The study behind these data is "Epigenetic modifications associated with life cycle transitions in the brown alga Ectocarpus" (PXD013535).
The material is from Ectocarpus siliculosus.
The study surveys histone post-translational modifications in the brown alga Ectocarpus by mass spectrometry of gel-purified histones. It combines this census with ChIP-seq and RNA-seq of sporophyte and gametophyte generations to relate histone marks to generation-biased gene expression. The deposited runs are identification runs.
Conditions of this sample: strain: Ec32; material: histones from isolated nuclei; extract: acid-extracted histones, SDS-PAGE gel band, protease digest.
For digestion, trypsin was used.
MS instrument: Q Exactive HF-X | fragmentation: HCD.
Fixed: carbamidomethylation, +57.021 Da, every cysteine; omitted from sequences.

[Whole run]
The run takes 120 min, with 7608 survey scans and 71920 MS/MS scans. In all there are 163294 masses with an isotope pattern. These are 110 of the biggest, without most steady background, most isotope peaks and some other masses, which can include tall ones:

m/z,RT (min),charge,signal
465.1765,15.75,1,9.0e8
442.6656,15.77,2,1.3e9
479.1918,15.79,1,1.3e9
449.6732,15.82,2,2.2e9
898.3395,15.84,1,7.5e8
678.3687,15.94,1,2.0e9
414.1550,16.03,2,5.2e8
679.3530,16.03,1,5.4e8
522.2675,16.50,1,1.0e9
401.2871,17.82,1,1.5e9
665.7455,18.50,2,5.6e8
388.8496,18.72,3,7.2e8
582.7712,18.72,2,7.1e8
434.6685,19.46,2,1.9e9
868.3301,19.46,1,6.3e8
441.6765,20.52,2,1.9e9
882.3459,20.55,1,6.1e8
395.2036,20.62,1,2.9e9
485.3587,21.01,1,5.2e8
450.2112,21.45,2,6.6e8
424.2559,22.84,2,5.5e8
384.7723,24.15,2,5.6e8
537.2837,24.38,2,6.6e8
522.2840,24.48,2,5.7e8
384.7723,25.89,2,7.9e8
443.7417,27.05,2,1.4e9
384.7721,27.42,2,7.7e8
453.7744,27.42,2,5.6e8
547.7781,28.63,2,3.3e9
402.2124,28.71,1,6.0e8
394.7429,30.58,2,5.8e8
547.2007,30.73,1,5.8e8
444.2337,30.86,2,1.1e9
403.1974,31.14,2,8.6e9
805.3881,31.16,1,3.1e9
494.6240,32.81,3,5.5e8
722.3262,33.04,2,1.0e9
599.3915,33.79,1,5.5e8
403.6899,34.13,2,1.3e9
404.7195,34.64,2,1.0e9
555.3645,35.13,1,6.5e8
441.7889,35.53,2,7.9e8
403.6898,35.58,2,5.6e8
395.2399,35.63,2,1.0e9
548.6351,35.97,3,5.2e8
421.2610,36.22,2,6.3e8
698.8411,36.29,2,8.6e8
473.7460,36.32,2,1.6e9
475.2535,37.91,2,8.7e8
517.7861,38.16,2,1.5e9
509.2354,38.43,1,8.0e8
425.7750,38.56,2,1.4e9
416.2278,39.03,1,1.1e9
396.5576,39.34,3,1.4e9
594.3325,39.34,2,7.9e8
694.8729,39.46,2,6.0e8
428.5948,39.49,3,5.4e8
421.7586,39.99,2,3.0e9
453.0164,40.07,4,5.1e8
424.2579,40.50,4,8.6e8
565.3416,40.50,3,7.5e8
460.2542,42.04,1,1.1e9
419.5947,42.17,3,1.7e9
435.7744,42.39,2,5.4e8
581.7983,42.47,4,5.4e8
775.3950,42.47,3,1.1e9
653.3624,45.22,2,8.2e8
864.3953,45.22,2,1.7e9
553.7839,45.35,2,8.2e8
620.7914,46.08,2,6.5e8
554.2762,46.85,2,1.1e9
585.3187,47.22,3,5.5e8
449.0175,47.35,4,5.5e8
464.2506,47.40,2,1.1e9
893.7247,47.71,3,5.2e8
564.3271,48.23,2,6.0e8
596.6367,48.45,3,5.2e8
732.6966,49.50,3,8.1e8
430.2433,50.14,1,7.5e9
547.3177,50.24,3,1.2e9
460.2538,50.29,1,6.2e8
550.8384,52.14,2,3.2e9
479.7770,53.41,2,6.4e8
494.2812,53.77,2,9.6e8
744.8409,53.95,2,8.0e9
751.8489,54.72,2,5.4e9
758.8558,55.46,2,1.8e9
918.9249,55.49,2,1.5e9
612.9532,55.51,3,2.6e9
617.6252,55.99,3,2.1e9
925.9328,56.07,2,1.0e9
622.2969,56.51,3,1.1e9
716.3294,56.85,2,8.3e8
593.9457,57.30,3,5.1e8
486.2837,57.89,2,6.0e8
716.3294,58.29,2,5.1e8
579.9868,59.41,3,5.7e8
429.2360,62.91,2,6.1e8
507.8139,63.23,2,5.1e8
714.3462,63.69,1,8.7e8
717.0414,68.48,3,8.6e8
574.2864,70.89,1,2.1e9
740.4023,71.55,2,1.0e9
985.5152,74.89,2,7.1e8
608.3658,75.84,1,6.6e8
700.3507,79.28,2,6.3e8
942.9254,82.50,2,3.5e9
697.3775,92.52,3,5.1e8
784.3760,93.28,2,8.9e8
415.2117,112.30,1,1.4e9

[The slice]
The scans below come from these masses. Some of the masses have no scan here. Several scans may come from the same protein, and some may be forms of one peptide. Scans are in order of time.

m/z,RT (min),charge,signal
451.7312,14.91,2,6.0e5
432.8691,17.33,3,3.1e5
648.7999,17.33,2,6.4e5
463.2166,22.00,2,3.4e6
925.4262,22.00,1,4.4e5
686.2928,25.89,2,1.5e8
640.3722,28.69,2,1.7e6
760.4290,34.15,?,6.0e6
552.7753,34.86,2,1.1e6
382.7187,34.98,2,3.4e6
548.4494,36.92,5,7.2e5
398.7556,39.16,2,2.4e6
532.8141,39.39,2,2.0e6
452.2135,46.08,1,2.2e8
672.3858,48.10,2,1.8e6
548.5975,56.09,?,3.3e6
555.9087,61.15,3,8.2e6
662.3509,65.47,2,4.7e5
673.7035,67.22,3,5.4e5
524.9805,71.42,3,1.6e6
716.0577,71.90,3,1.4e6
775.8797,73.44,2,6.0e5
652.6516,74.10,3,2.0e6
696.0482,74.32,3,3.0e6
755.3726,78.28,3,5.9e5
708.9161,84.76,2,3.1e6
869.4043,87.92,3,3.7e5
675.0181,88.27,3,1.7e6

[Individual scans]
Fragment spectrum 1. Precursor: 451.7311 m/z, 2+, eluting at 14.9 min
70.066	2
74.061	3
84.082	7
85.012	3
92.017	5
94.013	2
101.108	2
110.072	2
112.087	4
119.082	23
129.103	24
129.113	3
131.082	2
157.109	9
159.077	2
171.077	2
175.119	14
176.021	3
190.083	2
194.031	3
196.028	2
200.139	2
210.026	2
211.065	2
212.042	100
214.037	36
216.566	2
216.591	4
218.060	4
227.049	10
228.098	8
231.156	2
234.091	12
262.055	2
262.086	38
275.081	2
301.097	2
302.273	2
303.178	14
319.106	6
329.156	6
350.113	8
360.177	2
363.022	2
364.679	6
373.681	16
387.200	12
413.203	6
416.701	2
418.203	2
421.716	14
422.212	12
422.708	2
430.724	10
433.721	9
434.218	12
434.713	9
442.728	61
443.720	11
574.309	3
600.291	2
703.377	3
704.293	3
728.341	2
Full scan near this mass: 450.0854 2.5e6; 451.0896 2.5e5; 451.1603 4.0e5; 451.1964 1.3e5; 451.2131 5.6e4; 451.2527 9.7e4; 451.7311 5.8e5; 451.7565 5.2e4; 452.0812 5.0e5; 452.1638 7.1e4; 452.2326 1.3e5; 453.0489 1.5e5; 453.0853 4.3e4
Ions assigned:
y1+ 175.119
y3+ 303.178
y4+ 418.203
y5+ 574.309
y7++ 373.681
b3+ 329.156
b5+ 600.291
b7+ 728.341
b7++ 364.679
y1-H2O+ 157.109
a1+ 129.113
precursor-H2O++ 442.728
Imm-R-NH3 112.087
Peptide call: RGDRDAGR (very likely)
From: Phosphatidylinositol-specific phospholipase C X domain-containing protein (Esi_0062_0033, D8LR29)

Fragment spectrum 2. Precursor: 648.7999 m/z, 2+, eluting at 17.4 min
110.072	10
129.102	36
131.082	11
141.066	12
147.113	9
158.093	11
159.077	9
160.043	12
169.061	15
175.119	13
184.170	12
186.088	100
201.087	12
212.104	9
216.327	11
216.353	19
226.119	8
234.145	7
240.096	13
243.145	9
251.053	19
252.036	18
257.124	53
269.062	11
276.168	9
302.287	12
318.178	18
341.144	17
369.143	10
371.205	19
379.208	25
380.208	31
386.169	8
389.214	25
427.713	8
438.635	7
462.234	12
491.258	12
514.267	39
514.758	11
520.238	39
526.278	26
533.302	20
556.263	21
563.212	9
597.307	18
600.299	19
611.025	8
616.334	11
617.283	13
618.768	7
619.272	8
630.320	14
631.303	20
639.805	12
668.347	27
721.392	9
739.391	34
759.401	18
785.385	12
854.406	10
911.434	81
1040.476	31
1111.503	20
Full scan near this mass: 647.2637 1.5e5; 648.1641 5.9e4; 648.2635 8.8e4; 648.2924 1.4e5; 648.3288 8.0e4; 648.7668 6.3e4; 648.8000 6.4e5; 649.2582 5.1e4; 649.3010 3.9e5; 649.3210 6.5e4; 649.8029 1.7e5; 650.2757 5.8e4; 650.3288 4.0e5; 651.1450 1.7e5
Ions assigned:
y1+ 147.113
y4+ 318.178
y5+ 389.214
y6+ 526.278
y7+ 597.307
y8+ 668.347
y9+ 739.391
y10+ 854.406
y10++ 427.713
y11+ 911.434
y12+ 1040.476
y13+ 1111.503
y13++ 556.263
b2+ 186.088
b3+ 257.124
b4+ 386.169
y1-H2O+ 129.102
y3-H2O+ 243.145
b2-NH3+ 169.061
b3-NH3+ 240.096
b4-NH3+ 369.143
a2+ 158.093
precursor-H2O++ 639.805
internal AE 201.087
Imm-H 110.072
Peptide call: ANAEGDAAAHAGGGK (near certain)
From: Phosphatidylinositol-specific phospholipase C X domain-containing protein (Esi_0062_0033, D8LR29)

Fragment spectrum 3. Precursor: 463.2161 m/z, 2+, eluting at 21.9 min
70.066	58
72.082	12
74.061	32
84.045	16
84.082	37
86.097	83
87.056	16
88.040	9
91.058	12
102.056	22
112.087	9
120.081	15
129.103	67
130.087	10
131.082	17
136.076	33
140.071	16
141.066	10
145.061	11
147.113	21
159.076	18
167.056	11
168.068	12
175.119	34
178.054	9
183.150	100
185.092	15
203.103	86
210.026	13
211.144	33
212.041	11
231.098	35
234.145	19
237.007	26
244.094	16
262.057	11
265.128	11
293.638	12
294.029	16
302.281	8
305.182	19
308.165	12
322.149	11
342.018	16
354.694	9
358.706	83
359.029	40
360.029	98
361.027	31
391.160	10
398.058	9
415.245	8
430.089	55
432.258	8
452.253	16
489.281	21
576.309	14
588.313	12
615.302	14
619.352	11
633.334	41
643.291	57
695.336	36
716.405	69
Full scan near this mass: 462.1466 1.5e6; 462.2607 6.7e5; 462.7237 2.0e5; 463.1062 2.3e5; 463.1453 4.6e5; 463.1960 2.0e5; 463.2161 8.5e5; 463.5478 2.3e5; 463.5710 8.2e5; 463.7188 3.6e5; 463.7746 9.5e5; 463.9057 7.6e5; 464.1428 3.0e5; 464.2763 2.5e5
Ions assigned:
y1+ 147.113
y2+ 234.145
y3+ 305.182
y4+ 452.253
y6+ 695.336
b2+ 231.098
y1-H2O+ 129.103
y1-NH3+ 130.087
a1+ 74.061
a2+ 203.103
Imm-E-H2O 84.045
Imm-K-NH3 84.082
Imm-N 87.056
Imm-E 102.056
Imm-F 120.081
Peptide call: TENEFASK (near certain)
From: UDP-glucuronate decarboxylase (Esi_0946_0002, D7G944)

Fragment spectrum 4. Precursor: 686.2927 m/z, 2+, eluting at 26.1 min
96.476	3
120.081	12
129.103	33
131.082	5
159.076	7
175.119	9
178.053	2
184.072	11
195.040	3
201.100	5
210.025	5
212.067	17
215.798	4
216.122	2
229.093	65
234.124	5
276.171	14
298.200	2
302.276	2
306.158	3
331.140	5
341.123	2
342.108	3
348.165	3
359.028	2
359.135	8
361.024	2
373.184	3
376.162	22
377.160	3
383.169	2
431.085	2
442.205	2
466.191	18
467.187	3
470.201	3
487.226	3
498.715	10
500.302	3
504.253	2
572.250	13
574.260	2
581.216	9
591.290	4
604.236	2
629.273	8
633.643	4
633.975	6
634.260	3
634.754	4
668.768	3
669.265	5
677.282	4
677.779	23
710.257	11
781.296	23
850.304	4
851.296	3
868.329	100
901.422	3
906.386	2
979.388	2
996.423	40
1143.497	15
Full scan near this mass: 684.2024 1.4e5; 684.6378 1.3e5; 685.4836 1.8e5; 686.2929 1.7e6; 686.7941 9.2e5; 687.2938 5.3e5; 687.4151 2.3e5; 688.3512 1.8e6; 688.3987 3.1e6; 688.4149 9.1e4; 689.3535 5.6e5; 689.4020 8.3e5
Ions assigned: no assignments
Peptide call: unassigned

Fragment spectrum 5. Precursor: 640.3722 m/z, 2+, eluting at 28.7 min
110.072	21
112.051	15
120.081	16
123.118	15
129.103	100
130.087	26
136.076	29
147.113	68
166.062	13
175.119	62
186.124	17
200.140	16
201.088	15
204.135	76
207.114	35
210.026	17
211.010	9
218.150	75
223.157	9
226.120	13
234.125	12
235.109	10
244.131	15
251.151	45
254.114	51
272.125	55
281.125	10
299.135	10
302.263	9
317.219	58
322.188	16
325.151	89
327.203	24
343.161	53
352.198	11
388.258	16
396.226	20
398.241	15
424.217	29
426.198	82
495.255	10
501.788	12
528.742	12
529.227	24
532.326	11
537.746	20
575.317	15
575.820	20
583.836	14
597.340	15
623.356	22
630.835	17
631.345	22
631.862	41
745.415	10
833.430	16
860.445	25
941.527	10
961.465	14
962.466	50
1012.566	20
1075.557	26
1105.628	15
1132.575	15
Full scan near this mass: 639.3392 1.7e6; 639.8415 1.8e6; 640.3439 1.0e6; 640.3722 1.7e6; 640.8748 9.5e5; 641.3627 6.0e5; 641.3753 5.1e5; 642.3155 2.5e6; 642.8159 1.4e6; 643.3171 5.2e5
Ions assigned:
y1+ 175.119
y4+ 532.326
y10++ 583.836
b2+ 251.151
b3+ 322.188
b10+ 1105.628
y8-NH3+ 941.527
y9-NH3+ 1012.566
y10-NH3++ 575.317
a2+ 223.157
precursor-NH3++ 631.862
Imm-H 110.072
Imm-F 120.081
y10-NH3++ iso1 575.820
Peptide call: LHAAQARPFLR (likely)
From: UDP-glucuronate decarboxylase (Esi_0946_0002, D7G944), if the peptide is right

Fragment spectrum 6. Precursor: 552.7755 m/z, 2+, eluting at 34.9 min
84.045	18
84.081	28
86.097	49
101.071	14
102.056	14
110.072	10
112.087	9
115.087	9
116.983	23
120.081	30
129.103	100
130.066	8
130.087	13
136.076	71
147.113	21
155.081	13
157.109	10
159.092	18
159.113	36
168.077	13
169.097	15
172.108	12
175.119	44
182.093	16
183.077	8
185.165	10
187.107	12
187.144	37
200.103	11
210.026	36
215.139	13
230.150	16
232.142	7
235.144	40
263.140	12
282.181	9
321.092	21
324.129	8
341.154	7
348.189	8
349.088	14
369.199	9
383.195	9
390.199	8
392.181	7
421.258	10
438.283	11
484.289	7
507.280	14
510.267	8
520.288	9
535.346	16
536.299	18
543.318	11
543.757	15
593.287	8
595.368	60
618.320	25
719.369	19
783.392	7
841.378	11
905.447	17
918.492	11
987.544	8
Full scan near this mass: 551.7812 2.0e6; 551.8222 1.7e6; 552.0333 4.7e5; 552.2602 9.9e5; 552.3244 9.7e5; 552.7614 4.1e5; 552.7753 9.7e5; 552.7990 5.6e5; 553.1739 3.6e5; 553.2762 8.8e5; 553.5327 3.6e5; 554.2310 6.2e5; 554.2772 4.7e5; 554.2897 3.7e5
Ions assigned:
y1+ 175.119
y6+ 618.320
y7+ 719.369
y8+ 905.447
b2+ 200.103
y1-H2O+ 157.109
b2-H2O+ 182.093
b2-NH3+ 183.077
a1+ 101.071
a2+ 172.108
Imm-E-H2O 84.045
Imm-E 102.056
Imm-R-NH3 112.087
Imm-W 159.092
Peptide call: QAWTGAESVR (very likely)
From: Phosphatidylinositol-specific phospholipase C X domain-containing protein (Esi_0062_0033, D8LR29)

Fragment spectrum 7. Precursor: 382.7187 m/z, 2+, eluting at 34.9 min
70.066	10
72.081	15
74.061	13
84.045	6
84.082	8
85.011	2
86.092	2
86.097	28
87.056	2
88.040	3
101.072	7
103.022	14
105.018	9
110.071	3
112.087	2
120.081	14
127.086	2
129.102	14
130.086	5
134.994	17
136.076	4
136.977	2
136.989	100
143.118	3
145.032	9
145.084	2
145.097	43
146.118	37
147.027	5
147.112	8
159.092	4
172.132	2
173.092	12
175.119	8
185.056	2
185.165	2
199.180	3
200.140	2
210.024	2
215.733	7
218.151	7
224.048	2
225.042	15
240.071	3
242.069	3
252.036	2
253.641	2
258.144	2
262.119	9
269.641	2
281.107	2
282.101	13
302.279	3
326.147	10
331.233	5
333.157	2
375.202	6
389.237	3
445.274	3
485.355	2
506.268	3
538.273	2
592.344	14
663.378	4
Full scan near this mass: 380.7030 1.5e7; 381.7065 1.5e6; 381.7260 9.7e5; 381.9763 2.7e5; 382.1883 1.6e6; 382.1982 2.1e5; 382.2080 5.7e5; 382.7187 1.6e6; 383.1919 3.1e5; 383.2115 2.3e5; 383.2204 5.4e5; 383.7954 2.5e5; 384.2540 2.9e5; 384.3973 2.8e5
Ions assigned:
y1+ 147.112
y2+ 218.151
y3+ 331.233
y4+ 445.274
y5+ 592.344
y6+ 663.378
b2+ 173.092
y1-H2O+ 129.102
y1-NH3+ 130.086
y2-H2O+ 200.140
a1+ 74.061
a2+ 145.097
internal AFN 333.157
internal FNL 375.202
Imm-K-NH3 84.082
Imm-L/I 86.097
Imm-N 87.056
Imm-F 120.081
Peptide call: TAFNLAK (near certain)
From: Uncharacterized protein (Esi_0010_0019, D8LBW3)

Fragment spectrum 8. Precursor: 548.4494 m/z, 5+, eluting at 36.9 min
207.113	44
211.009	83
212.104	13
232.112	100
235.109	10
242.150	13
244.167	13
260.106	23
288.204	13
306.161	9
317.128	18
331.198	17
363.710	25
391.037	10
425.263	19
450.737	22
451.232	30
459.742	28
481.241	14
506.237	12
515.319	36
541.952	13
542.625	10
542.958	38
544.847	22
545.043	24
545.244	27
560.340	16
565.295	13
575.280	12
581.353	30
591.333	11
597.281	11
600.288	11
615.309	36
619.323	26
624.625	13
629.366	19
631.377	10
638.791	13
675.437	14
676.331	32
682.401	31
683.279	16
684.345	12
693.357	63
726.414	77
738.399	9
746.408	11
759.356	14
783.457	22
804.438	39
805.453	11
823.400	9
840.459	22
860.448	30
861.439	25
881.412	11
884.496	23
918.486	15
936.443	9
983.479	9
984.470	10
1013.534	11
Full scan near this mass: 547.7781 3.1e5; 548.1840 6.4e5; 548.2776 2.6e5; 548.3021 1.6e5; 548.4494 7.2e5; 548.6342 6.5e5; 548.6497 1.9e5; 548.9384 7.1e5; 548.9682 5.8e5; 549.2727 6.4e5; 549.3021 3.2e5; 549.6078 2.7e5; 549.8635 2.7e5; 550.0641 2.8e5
Ions assigned:
y2+ 288.204
y8++ 481.241
y10++ 600.288
y13++ 759.356
y14++ 823.400
y16++ 936.443
y16+++ 624.625
a2+ 306.161
precursor-NH3^5 544.847
precursor-NH3^5 iso1 545.043
precursor-NH3^5 iso2 545.244
Peptide call: WFEEHHPEQGNFTHESDRDAIR isolated at M+1 (very likely)
From: Heterokaryon incompatibility domain-containing protein (Esi_0240_0027, D7FSV0)

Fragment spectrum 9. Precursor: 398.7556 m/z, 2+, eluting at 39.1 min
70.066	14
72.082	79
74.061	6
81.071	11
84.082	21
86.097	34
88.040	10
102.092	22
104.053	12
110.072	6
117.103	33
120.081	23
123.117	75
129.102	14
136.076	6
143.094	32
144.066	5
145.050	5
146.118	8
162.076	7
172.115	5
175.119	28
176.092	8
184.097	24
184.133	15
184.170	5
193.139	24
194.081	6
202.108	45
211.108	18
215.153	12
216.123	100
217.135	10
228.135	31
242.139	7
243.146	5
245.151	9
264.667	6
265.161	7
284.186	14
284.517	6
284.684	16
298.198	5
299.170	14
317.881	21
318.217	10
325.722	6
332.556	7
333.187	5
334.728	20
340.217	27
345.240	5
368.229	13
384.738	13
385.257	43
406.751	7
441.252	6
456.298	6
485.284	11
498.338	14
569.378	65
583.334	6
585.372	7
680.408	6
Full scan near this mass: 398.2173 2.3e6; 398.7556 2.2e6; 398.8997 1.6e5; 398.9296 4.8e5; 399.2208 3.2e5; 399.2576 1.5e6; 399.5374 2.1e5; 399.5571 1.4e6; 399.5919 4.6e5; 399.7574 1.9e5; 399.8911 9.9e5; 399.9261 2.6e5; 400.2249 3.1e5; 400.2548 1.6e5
Ions assigned:
y1+ 175.119
y3+ 385.257
y4+ 498.338
y5+ 569.378
b2+ 228.135
b3+ 299.170
y3-NH3+ 368.229
y6-NH3+ 680.408
b2-NH3+ 211.108
Imm-P 70.066
Imm-V 72.082
Imm-L/I 86.097
Peptide call: VQAIPLR (very likely)
From: Uncharacterized protein (Esi_0047_0112, D7G2C0)

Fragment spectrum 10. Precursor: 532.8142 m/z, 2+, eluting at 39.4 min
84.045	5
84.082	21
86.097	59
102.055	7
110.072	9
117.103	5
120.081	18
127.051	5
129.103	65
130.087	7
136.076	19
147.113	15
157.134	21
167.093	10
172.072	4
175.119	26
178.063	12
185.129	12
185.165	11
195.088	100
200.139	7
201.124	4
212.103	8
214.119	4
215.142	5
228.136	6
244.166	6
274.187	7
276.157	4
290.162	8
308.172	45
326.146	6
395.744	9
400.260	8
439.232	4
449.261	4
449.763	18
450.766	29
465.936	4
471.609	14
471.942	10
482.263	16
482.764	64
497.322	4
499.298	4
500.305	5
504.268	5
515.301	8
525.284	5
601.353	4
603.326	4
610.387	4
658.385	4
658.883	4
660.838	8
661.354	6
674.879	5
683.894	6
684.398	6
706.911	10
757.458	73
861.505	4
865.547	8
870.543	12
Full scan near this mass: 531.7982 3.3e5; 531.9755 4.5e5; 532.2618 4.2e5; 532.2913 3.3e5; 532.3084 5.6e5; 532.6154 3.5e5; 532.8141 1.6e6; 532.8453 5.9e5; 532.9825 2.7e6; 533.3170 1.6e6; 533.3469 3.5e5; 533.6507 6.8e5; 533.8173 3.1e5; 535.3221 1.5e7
Ions assigned:
y1+ 175.119
y7+ 757.458
y8+ 870.543
b2+ 195.088
b3+ 308.172
b3-H2O+ 290.162
b6-H2O+ 601.353
a2+ 167.093
Imm-L/I 86.097
Imm-H 110.072
Peptide call: GHLPLTSALR (very likely)
From: Uncharacterized protein (Esi_0380_0006, D7FZN7)

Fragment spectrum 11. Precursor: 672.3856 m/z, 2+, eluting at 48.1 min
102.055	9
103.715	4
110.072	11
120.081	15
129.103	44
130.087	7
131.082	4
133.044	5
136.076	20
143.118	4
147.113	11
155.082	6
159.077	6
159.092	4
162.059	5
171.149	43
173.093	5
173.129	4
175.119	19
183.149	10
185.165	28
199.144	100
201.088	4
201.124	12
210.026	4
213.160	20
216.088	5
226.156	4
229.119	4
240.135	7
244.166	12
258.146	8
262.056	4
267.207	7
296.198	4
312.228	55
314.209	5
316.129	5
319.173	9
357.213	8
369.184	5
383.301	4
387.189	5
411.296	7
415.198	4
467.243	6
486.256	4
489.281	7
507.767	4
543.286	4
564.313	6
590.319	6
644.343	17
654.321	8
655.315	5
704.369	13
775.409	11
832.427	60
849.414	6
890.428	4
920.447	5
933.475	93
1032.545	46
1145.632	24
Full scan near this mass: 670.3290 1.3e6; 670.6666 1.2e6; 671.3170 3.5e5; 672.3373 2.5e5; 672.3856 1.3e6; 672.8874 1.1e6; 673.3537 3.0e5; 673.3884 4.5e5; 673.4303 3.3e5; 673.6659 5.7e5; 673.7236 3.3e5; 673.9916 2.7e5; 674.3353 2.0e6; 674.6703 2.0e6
Ions assigned:
y1+ 175.119
y3+ 319.173
y5+ 489.281
y7+ 704.369
y8+ 775.409
y9+ 832.427
y10+ 933.475
y10++ 467.243
y11+ 1032.545
y12+ 1145.632
b2+ 199.144
b3+ 312.228
b4+ 411.296
y11-H2O++ 507.767
y12-H2O++ 564.313
a2+ 171.149
a4+ 383.301
internal TG-CO 131.082
internal TG 159.077
internal VT-CO 173.129
internal VI-CO 185.165
internal VT 201.124
internal VI 213.160
internal VTG-H2O 240.135
internal VTG 258.146
internal IVT-H2O 296.198
internal IVT 314.209
Peptide call: VVIVTGANTGIGSR (near certain)
From: Uncharacterized protein (Esi_0010_0019, D8LBW3)

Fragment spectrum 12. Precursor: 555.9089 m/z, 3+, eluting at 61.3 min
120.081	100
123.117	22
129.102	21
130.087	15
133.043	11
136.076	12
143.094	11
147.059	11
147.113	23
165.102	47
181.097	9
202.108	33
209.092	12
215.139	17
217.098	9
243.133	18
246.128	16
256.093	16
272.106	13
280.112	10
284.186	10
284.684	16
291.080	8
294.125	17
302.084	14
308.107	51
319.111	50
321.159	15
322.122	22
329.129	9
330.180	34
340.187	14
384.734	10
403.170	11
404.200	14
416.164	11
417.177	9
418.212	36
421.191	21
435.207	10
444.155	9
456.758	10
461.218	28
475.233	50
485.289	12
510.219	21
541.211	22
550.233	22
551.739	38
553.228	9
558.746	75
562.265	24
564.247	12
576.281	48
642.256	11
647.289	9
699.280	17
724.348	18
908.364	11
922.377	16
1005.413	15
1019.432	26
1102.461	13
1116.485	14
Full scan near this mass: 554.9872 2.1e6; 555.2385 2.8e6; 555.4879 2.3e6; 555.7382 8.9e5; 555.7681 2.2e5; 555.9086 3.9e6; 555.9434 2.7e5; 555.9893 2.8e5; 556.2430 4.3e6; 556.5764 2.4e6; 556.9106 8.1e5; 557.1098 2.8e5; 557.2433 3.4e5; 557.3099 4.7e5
Ions assigned:
y1+ 147.113
y1-H2O+ 129.102
y1-NH3+ 130.087
y3-H2O+ 330.180
b7-H2O+ 541.211
precursor-NH3+++ 550.233
Peptide call: NDGGGGTSNRNSNSNSK (toss-up); or EAGGGGGGGGGGGPEHHYR (long shot)

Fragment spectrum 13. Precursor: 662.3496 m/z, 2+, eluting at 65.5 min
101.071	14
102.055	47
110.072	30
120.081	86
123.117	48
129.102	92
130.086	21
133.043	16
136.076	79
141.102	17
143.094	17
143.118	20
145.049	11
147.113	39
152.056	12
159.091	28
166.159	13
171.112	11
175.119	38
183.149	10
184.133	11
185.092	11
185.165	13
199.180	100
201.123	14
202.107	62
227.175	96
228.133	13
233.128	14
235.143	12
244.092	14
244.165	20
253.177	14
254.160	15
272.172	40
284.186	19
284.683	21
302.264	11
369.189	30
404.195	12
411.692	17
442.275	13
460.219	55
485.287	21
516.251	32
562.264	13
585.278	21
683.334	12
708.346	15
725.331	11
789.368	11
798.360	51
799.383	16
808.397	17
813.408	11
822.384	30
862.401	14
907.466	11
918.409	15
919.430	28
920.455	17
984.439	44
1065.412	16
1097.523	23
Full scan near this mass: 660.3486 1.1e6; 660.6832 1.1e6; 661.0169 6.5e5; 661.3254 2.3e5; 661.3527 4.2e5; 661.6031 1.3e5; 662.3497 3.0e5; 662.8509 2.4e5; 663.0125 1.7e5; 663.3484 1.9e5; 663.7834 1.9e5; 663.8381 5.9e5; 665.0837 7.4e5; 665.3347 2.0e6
Ions assigned:
y1+ 147.113
y6+ 683.334
y7+ 798.360
y8+ 984.439
y9+ 1097.523
b2+ 227.175
y1-H2O+ 129.102
y1-NH3+ 130.086
a2+ 199.180
Imm-Y 136.076
Imm-W 159.091
Peptide call: LIIWN[Deamidated]GYTTNK (near certain)
From: Uncharacterized protein (Esi_0047_0112, D7G2C0)

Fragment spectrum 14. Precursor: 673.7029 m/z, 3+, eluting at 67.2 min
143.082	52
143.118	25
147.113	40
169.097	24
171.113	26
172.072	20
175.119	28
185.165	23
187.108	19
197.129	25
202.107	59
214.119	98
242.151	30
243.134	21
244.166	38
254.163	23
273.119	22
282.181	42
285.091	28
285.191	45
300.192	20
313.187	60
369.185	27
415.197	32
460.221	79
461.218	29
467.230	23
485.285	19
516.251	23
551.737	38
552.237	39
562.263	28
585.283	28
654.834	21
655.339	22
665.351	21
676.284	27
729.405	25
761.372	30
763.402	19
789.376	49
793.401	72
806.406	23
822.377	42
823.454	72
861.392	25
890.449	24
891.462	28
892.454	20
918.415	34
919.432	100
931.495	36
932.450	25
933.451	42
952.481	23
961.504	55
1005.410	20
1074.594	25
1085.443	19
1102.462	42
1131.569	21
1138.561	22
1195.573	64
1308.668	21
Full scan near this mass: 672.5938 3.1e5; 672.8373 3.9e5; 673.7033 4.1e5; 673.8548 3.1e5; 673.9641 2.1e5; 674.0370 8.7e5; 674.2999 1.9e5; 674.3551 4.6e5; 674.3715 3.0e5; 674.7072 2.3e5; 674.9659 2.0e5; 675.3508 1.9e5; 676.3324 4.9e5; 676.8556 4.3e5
Ions assigned:
y1+ 147.113
y2+ 244.166
y7+ 823.454
y8+ 952.481
y10+ 1138.561
y11+ 1195.573
y12+ 1308.668
y12++ 654.834
b2+ 143.082
b3+ 214.119
b4+ 313.187
a4+ 285.191
internal AAV 242.151
internal VLS-H2O 282.181
internal VLS 300.192
y12++ iso1 655.339
Peptide call: AAAVVLSVLGGEEPVM[Oxidation]VHPK (near certain)
From: Phosphatidylinositol-specific phospholipase C X domain-containing protein (Esi_0062_0033, D8LR29)

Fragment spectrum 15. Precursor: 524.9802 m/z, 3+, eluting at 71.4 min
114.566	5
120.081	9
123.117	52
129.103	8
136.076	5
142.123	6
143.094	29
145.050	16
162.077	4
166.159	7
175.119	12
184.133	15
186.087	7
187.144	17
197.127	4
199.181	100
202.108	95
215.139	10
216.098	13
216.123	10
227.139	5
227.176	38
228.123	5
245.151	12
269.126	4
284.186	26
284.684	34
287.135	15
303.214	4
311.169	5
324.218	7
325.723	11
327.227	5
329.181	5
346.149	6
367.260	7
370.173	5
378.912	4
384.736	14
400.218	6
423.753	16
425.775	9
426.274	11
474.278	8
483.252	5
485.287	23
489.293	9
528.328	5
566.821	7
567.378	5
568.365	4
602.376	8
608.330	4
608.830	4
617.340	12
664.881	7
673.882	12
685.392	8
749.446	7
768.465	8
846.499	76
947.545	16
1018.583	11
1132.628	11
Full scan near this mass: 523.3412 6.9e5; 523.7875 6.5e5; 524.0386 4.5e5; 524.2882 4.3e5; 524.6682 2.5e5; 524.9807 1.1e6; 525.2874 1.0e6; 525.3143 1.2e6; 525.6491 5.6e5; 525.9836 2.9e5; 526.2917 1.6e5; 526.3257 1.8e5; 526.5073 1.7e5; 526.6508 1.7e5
Ions assigned:
y1+ 175.119
y2+ 303.214
y3+ 489.293
y3++ 245.151
y4+ 602.376
y5+ 749.446
y6+ 846.499
y6++ 423.753
y7+ 947.545
y7++ 474.278
y8+ 1018.583
y9+ 1132.628
y9++ 566.821
y10++ 617.340
y11++ 673.882
b2+ 227.176
y10-H2O++ 608.330
y10-NH3++ 608.830
y11-H2O++ 664.881
a2+ 199.181
internal NA 186.087
internal LT-CO 187.144
internal LT-H2O 197.127
internal LT 215.139
internal TN 216.098
internal TNA-H2O 269.126
internal TNA 287.135
internal LTN-H2O 311.169
internal LTN 329.181
internal LTNA 400.218
Imm-F 120.081
Peptide call: LILTNATPFLWKR (near certain)
From: Phosphatidylinositol-specific phospholipase C X domain-containing protein (Esi_0062_0033, D8LR29)

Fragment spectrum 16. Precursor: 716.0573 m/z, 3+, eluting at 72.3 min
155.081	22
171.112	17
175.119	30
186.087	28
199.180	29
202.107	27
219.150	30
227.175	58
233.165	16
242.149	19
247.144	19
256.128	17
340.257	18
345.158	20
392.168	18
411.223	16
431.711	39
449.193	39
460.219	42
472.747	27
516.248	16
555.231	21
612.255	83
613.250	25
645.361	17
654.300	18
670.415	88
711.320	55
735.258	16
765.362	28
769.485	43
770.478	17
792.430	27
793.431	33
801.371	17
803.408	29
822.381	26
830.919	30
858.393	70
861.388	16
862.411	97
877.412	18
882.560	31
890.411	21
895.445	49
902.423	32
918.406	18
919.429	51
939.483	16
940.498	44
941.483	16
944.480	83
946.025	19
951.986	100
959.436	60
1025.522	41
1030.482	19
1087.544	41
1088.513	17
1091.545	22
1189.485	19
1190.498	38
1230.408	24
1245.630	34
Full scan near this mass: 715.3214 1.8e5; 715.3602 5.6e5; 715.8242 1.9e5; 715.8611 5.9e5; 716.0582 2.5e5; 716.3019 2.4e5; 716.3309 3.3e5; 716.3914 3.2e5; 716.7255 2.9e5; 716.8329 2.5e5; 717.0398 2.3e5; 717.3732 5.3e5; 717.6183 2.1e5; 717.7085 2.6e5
Ions assigned:
y6+ 670.415
y7+ 769.485
y8+ 882.560
y18++ 946.025
b2+ 155.081
b3+ 256.128
Peptide call: GPTPGSHSLPSM[Oxidation]VLVPLEALK (very likely)
From: Heterokaryon incompatibility domain-containing protein (Esi_0240_0027, D7FSV0)

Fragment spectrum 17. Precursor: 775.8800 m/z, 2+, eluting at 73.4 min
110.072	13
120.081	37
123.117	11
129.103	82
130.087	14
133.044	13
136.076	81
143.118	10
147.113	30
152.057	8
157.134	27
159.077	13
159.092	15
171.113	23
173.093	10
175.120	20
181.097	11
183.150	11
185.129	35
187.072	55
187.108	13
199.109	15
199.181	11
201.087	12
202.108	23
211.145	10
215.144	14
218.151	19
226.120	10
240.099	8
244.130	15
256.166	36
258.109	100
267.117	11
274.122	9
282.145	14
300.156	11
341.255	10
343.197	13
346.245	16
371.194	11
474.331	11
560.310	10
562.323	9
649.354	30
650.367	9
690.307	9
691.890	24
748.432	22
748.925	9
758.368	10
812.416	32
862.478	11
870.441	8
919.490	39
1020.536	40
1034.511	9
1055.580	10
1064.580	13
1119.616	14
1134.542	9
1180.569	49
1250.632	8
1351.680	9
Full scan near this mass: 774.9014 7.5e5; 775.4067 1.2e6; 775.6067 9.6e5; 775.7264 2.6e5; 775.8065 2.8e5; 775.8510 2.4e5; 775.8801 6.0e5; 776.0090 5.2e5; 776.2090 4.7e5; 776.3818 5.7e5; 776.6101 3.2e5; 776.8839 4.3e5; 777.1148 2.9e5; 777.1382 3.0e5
Ions assigned:
y1+ 147.113
y4+ 474.331
y8+ 919.490
y9+ 1020.536
y10+ 1180.569
b2+ 187.072
b3+ 258.109
b4+ 371.194
y1-H2O+ 129.103
y1-NH3+ 130.087
b3-H2O+ 240.099
a2+ 159.077
a4+ 343.197
Imm-C(cam) 133.044
Imm-W 159.092
Peptide call: GEALCTGSWDTLLK (near certain)
From: Uncharacterized protein (Esi_0047_0112, D7G2C0)

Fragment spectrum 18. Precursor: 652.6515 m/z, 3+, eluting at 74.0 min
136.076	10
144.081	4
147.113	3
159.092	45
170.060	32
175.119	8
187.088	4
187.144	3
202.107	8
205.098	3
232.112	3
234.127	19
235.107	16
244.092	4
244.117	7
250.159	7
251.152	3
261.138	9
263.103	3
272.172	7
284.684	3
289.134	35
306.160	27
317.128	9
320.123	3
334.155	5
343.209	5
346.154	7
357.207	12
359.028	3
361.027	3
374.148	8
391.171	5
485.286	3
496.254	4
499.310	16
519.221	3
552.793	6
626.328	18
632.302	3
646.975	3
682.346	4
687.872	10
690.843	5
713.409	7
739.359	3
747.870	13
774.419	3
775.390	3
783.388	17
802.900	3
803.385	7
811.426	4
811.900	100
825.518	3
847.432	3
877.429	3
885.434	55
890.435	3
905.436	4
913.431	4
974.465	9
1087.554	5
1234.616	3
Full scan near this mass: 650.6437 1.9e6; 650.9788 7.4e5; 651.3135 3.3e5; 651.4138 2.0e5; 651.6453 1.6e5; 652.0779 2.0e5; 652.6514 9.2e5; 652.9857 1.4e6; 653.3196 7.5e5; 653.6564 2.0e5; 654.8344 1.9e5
Ions assigned:
y1+ 175.119
y2+ 272.172
y3+ 343.209
y4+ 499.310
y4++ 250.159
y6+ 713.409
y6++ 357.207
y8++ 496.254
y9++ 552.793
y10++ 626.328
y11++ 690.843
y12++ 747.870
y13++ 783.388
y14++ 811.900
y15++ 885.434
b2+ 334.155
y8-NH3+ 974.465
y9-NH3+ 1087.554
y10-NH3+ 1234.616
y12-NH3++ 739.359
y14-H2O++ 802.900
y14-NH3++ 803.385
a2+ 306.160
precursor-NH3+++ 646.975
internal FG 205.098
internal NE 244.092
Imm-Y 136.076
Imm-W 159.092
Peptide call: WFGANEFIYDVDRAPR (near certain)
From: Uncharacterized protein (Esi_0380_0006, D7FZN7)

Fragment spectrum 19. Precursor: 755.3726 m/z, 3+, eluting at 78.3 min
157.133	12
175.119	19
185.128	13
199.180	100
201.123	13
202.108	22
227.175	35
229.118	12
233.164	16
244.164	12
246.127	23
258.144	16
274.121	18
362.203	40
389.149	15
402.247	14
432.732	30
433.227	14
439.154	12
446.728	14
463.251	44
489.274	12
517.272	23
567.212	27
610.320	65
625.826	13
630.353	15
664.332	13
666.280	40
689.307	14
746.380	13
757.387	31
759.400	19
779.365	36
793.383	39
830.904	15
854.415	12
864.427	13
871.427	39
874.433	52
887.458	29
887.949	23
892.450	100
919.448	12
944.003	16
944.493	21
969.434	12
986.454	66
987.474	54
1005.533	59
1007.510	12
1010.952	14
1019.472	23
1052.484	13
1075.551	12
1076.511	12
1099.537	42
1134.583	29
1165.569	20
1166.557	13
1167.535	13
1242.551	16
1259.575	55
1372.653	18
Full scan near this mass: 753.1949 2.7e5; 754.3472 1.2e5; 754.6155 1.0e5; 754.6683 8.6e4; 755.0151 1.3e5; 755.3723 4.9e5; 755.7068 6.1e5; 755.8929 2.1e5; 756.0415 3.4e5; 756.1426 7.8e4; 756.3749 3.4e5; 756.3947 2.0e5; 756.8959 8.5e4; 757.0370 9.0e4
Ions assigned:
y3+ 362.203
y4+ 463.251
y5+ 610.320
y6+ 757.387
y7+ 871.427
y8+ 986.454
y9+ 1099.537
y10+ 1259.575
y11+ 1372.653
y17++ 1019.472
b2+ 227.175
b7+ 793.383
b8+ 892.450
b8++ 446.728
b9+ 1005.533
b10+ 1165.569
y2-NH3+ 258.144
y8-NH3+ 969.434
y10-NH3+ 1242.551
y17-NH3++ 1010.952
b8-H2O+ 874.433
a2+ 199.180
internal LD-CO 201.123
internal LD 229.118
internal IC-CO 246.127
internal IC 274.121
internal CLD 389.149
internal DEGH 439.154
Peptide call: LLDEGHQVICLDNFFTSQK (near certain)
From: UDP-glucuronate decarboxylase (Esi_0946_0002, D7G944)
Likely also present: VRDLFDKAKENSPCIIFIDEIDAVGR, 4+, precursor 755.89. Ions: y1+ 175.119, y4+ 402.247, y5+ 517.272, y6+ 630.353, b6+ 746.380, y7+ 759.400, y10+ 1134.583

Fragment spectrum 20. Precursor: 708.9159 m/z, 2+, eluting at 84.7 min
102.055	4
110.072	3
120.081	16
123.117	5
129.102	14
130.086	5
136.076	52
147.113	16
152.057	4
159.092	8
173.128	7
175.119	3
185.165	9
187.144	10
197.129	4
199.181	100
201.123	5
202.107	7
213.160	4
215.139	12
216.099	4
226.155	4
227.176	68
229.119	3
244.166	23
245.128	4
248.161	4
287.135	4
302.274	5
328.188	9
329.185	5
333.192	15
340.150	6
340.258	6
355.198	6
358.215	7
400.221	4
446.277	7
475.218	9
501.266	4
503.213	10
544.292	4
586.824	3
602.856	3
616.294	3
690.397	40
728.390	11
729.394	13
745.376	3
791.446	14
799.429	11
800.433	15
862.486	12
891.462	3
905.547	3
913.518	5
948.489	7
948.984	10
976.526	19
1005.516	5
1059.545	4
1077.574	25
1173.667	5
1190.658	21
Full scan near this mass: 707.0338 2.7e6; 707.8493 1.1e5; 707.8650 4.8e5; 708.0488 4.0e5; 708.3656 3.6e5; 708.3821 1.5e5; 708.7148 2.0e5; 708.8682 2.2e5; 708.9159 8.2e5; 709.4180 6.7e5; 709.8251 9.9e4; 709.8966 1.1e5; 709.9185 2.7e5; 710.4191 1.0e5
Relative to scan 15, the neutral mass is about 156.10 Da lighter. Shared peaks include that scan's b2+. Moved by the same mass: scan 15's y2+ to 147.113 (y1+ here), y3+ to 333.192 (y2+ here), y4+ to 446.277 (y3+ here), y6+ to 690.397 (y5+ here), y7+ to 791.446 (y6+ here).
Ions assigned:
y1+ 147.113
y2+ 333.192
y3+ 446.277
y5+ 690.397
y6+ 791.446
y7+ 862.486
y8+ 976.526
y9+ 1077.574
y10+ 1190.658
b2+ 227.176
b3+ 340.258
y1-H2O+ 129.102
y1-NH3+ 130.086
y10-H2O++ 586.824
a2+ 199.181
internal LT-CO 187.144
internal LT-H2O 197.129
internal LT 215.139
internal TN 216.099
internal PF 245.128
internal TNA 287.135
internal LTN 329.185
internal PFL 358.215
internal LTNA 400.221
internal PFLW 544.292
Imm-F 120.081
Imm-W 159.092
Peptide call: LILTNATPFLWK (near certain)
From: Phosphatidylinositol-specific phospholipase C X domain-containing protein (Esi_0062_0033, D8LR29)

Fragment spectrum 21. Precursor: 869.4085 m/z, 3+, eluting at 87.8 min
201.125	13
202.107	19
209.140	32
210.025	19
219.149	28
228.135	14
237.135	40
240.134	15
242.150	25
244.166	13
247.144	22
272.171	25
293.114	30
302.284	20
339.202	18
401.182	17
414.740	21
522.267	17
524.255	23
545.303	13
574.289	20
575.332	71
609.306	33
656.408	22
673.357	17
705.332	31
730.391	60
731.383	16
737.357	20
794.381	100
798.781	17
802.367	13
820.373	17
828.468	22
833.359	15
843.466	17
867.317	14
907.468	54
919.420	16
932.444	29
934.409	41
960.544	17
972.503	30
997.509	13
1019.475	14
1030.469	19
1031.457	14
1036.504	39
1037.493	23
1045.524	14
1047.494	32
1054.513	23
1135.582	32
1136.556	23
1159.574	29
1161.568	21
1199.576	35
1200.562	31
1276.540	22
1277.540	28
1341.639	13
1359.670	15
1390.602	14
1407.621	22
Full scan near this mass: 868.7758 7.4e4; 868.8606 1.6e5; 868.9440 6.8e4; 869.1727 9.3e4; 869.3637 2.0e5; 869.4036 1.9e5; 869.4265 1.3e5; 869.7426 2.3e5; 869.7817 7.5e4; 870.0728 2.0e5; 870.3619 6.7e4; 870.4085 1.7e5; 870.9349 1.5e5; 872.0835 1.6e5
Ions assigned:
y4+ 522.267
y5+ 609.306
y6+ 737.357
y7+ 794.381
y8+ 907.468
y9+ 1036.504
y10+ 1199.576
b2+ 247.144
b7+ 705.332
b8+ 820.373
b9+ 934.409
b10+ 1047.494
b13+ 1407.621
y5-CH4SO+ 545.303
y6-CH4SO+ 673.357
y8-CH4SO+ 843.466
y9-NH3+ 1019.475
b8-H2O+ 802.367
b10-NH3+ 1030.469
b12-H2O+ 1276.540
b12-NH3+ 1277.540
b13-NH3+ 1390.602
a2+ 219.149
internal GGL 228.135
Peptide call: FVACGGLDNLCSIYELGQSTVM[Oxidation]R (near certain)
From: Uncharacterized protein (Esi_0047_0112, D7G2C0)

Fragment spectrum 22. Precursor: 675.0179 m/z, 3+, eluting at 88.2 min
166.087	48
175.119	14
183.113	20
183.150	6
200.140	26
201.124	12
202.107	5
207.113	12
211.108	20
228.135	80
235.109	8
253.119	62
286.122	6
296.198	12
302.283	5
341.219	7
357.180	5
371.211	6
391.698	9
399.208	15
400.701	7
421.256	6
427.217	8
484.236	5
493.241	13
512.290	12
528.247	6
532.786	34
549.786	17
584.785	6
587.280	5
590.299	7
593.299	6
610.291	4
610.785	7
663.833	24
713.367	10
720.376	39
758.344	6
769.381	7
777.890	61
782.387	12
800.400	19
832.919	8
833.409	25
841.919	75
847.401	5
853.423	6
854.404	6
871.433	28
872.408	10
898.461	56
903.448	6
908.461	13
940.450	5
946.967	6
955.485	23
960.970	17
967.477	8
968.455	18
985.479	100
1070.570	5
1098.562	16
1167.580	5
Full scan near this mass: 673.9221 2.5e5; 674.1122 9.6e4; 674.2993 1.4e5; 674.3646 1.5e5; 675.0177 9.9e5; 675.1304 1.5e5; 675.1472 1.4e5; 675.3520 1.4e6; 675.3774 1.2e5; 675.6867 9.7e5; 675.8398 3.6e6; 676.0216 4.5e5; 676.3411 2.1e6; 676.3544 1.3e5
Ions assigned:
y1+ 175.119
y3+ 421.256
y7+ 908.461
y8++ 532.786
y9++ 590.299
y11++ 720.376
y12++ 777.890
y13++ 841.919
y14++ 898.461
y15++ 955.485
b2+ 228.135
b3+ 341.219
y12-NH3++ 769.381
y13-H2O++ 832.919
y13-NH3++ 833.409
y15-NH3++ 946.967
b2-NH3+ 211.108
b9-NH3+ 1098.562
b9-NH3++ 549.786
a2+ 200.140
internal IQD 357.180
Peptide call: LNIQDLFDRPNFEFVR (near certain)
From: UDP-glucuronate decarboxylase (Esi_0946_0002, D7G944)

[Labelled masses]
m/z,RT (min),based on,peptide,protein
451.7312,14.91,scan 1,RGDRDAGR,Phosphatidylinositol-specific phospholipase C X domain-containing protein (D8LR29)
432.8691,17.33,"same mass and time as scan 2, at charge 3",ANAEGDAAAHAGGGK,Phosphatidylinositol-specific phospholipase C X domain-containing protein (D8LR29)
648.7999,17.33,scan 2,ANAEGDAAAHAGGGK,Phosphatidylinositol-specific phospholipase C X domain-containing protein (D8LR29)
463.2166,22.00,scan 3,TENEFASK,UDP-glucuronate decarboxylase (D7G944)
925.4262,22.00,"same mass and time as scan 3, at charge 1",TENEFASK,UDP-glucuronate decarboxylase (D7G944)
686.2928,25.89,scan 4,unknown,-
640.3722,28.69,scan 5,LHAAQARPFLR (uncertain),"UDP-glucuronate decarboxylase (D7G944), if the peptide is right"
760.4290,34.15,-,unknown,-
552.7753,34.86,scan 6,QAWTGAESVR,Phosphatidylinositol-specific phospholipase C X domain-containing protein (D8LR29)
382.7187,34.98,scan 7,TAFNLAK,Uncharacterized protein (D8LBW3)
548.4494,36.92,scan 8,WFEEHHPEQGNFTHESDRDAIR isolated at M+1,Heterokaryon incompatibility domain-containing protein (D7FSV0)
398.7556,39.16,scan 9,VQAIPLR,Uncharacterized protein (D7G2C0)
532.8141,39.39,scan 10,GHLPLTSALR,Uncharacterized protein (D7FZN7)
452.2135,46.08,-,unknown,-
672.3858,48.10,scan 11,VVIVTGANTGIGSR,Uncharacterized protein (D8LBW3)
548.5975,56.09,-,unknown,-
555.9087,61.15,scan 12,NDGGGGTSNRNSNSNSK (only a guess),-
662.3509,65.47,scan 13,LIIWN[Deamidated]GYTTNK,Uncharacterized protein (D7G2C0)
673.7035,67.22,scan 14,AAAVVLSVLGGEEPVM[Oxidation]VHPK,Phosphatidylinositol-specific phospholipase C X domain-containing protein (D8LR29)
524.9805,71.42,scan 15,LILTNATPFLWKR,Phosphatidylinositol-specific phospholipase C X domain-containing protein (D8LR29)
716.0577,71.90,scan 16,GPTPGSHSLPSM[Oxidation]VLVPLEALK,Heterokaryon incompatibility domain-containing protein (D7FSV0)
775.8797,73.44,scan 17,GEALCTGSWDTLLK,Uncharacterized protein (D7G2C0)
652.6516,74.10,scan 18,WFGANEFIYDVDRAPR,Uncharacterized protein (D7FZN7)
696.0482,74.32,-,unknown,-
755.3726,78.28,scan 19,LLDEGHQVICLDNFFTSQK,UDP-glucuronate decarboxylase (D7G944)
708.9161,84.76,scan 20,LILTNATPFLWK,Phosphatidylinositol-specific phospholipase C X domain-containing protein (D8LR29)
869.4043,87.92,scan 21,FVACGGLDNLCSIYELGQSTVM[Oxidation]R,Uncharacterized protein (D7G2C0)
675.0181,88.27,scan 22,LNIQDLFDRPNFEFVR,UDP-glucuronate decarboxylase (D7G944)

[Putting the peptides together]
- Scans 1, 2, 6, 14, 15 and 20: 6 peptides of Phosphatidylinositol-specific phospholipase C X domain-containing protein (Esi_0062_0033, D8LR29). These scans cover residues 5-25, 310-329, 366-375 and 456-470 of its 495 residues.
- Scans 3, 19 and 22: 3 peptides of UDP-glucuronate decarboxylase (Esi_0946_0002, D7G944). These scans cover residues 7-14 and 43-77 of its 146 residues. Scan 5 may belong here too.
- Scans 7 and 11: 2 peptides of Uncharacterized protein (Esi_0010_0019, D8LBW3). These scans cover residues 47-67 of its 374 residues.
- Scans 8 and 16: 2 peptides of Heterokaryon incompatibility domain-containing protein (Esi_0240_0027, D7FSV0). These scans cover residues 484-504 and 722-743 of its 794 residues.
- Scans 9, 13, 17 and 21: 4 peptides of Uncharacterized protein (Esi_0047_0112, D7G2C0). These scans cover residues 84-101, 117-139 and 333-346 of its 349 residues.
- Scans 10 and 18: 2 peptides of Uncharacterized protein (Esi_0380_0006, D7FZN7). These scans cover residues 28-53 of its 74 residues.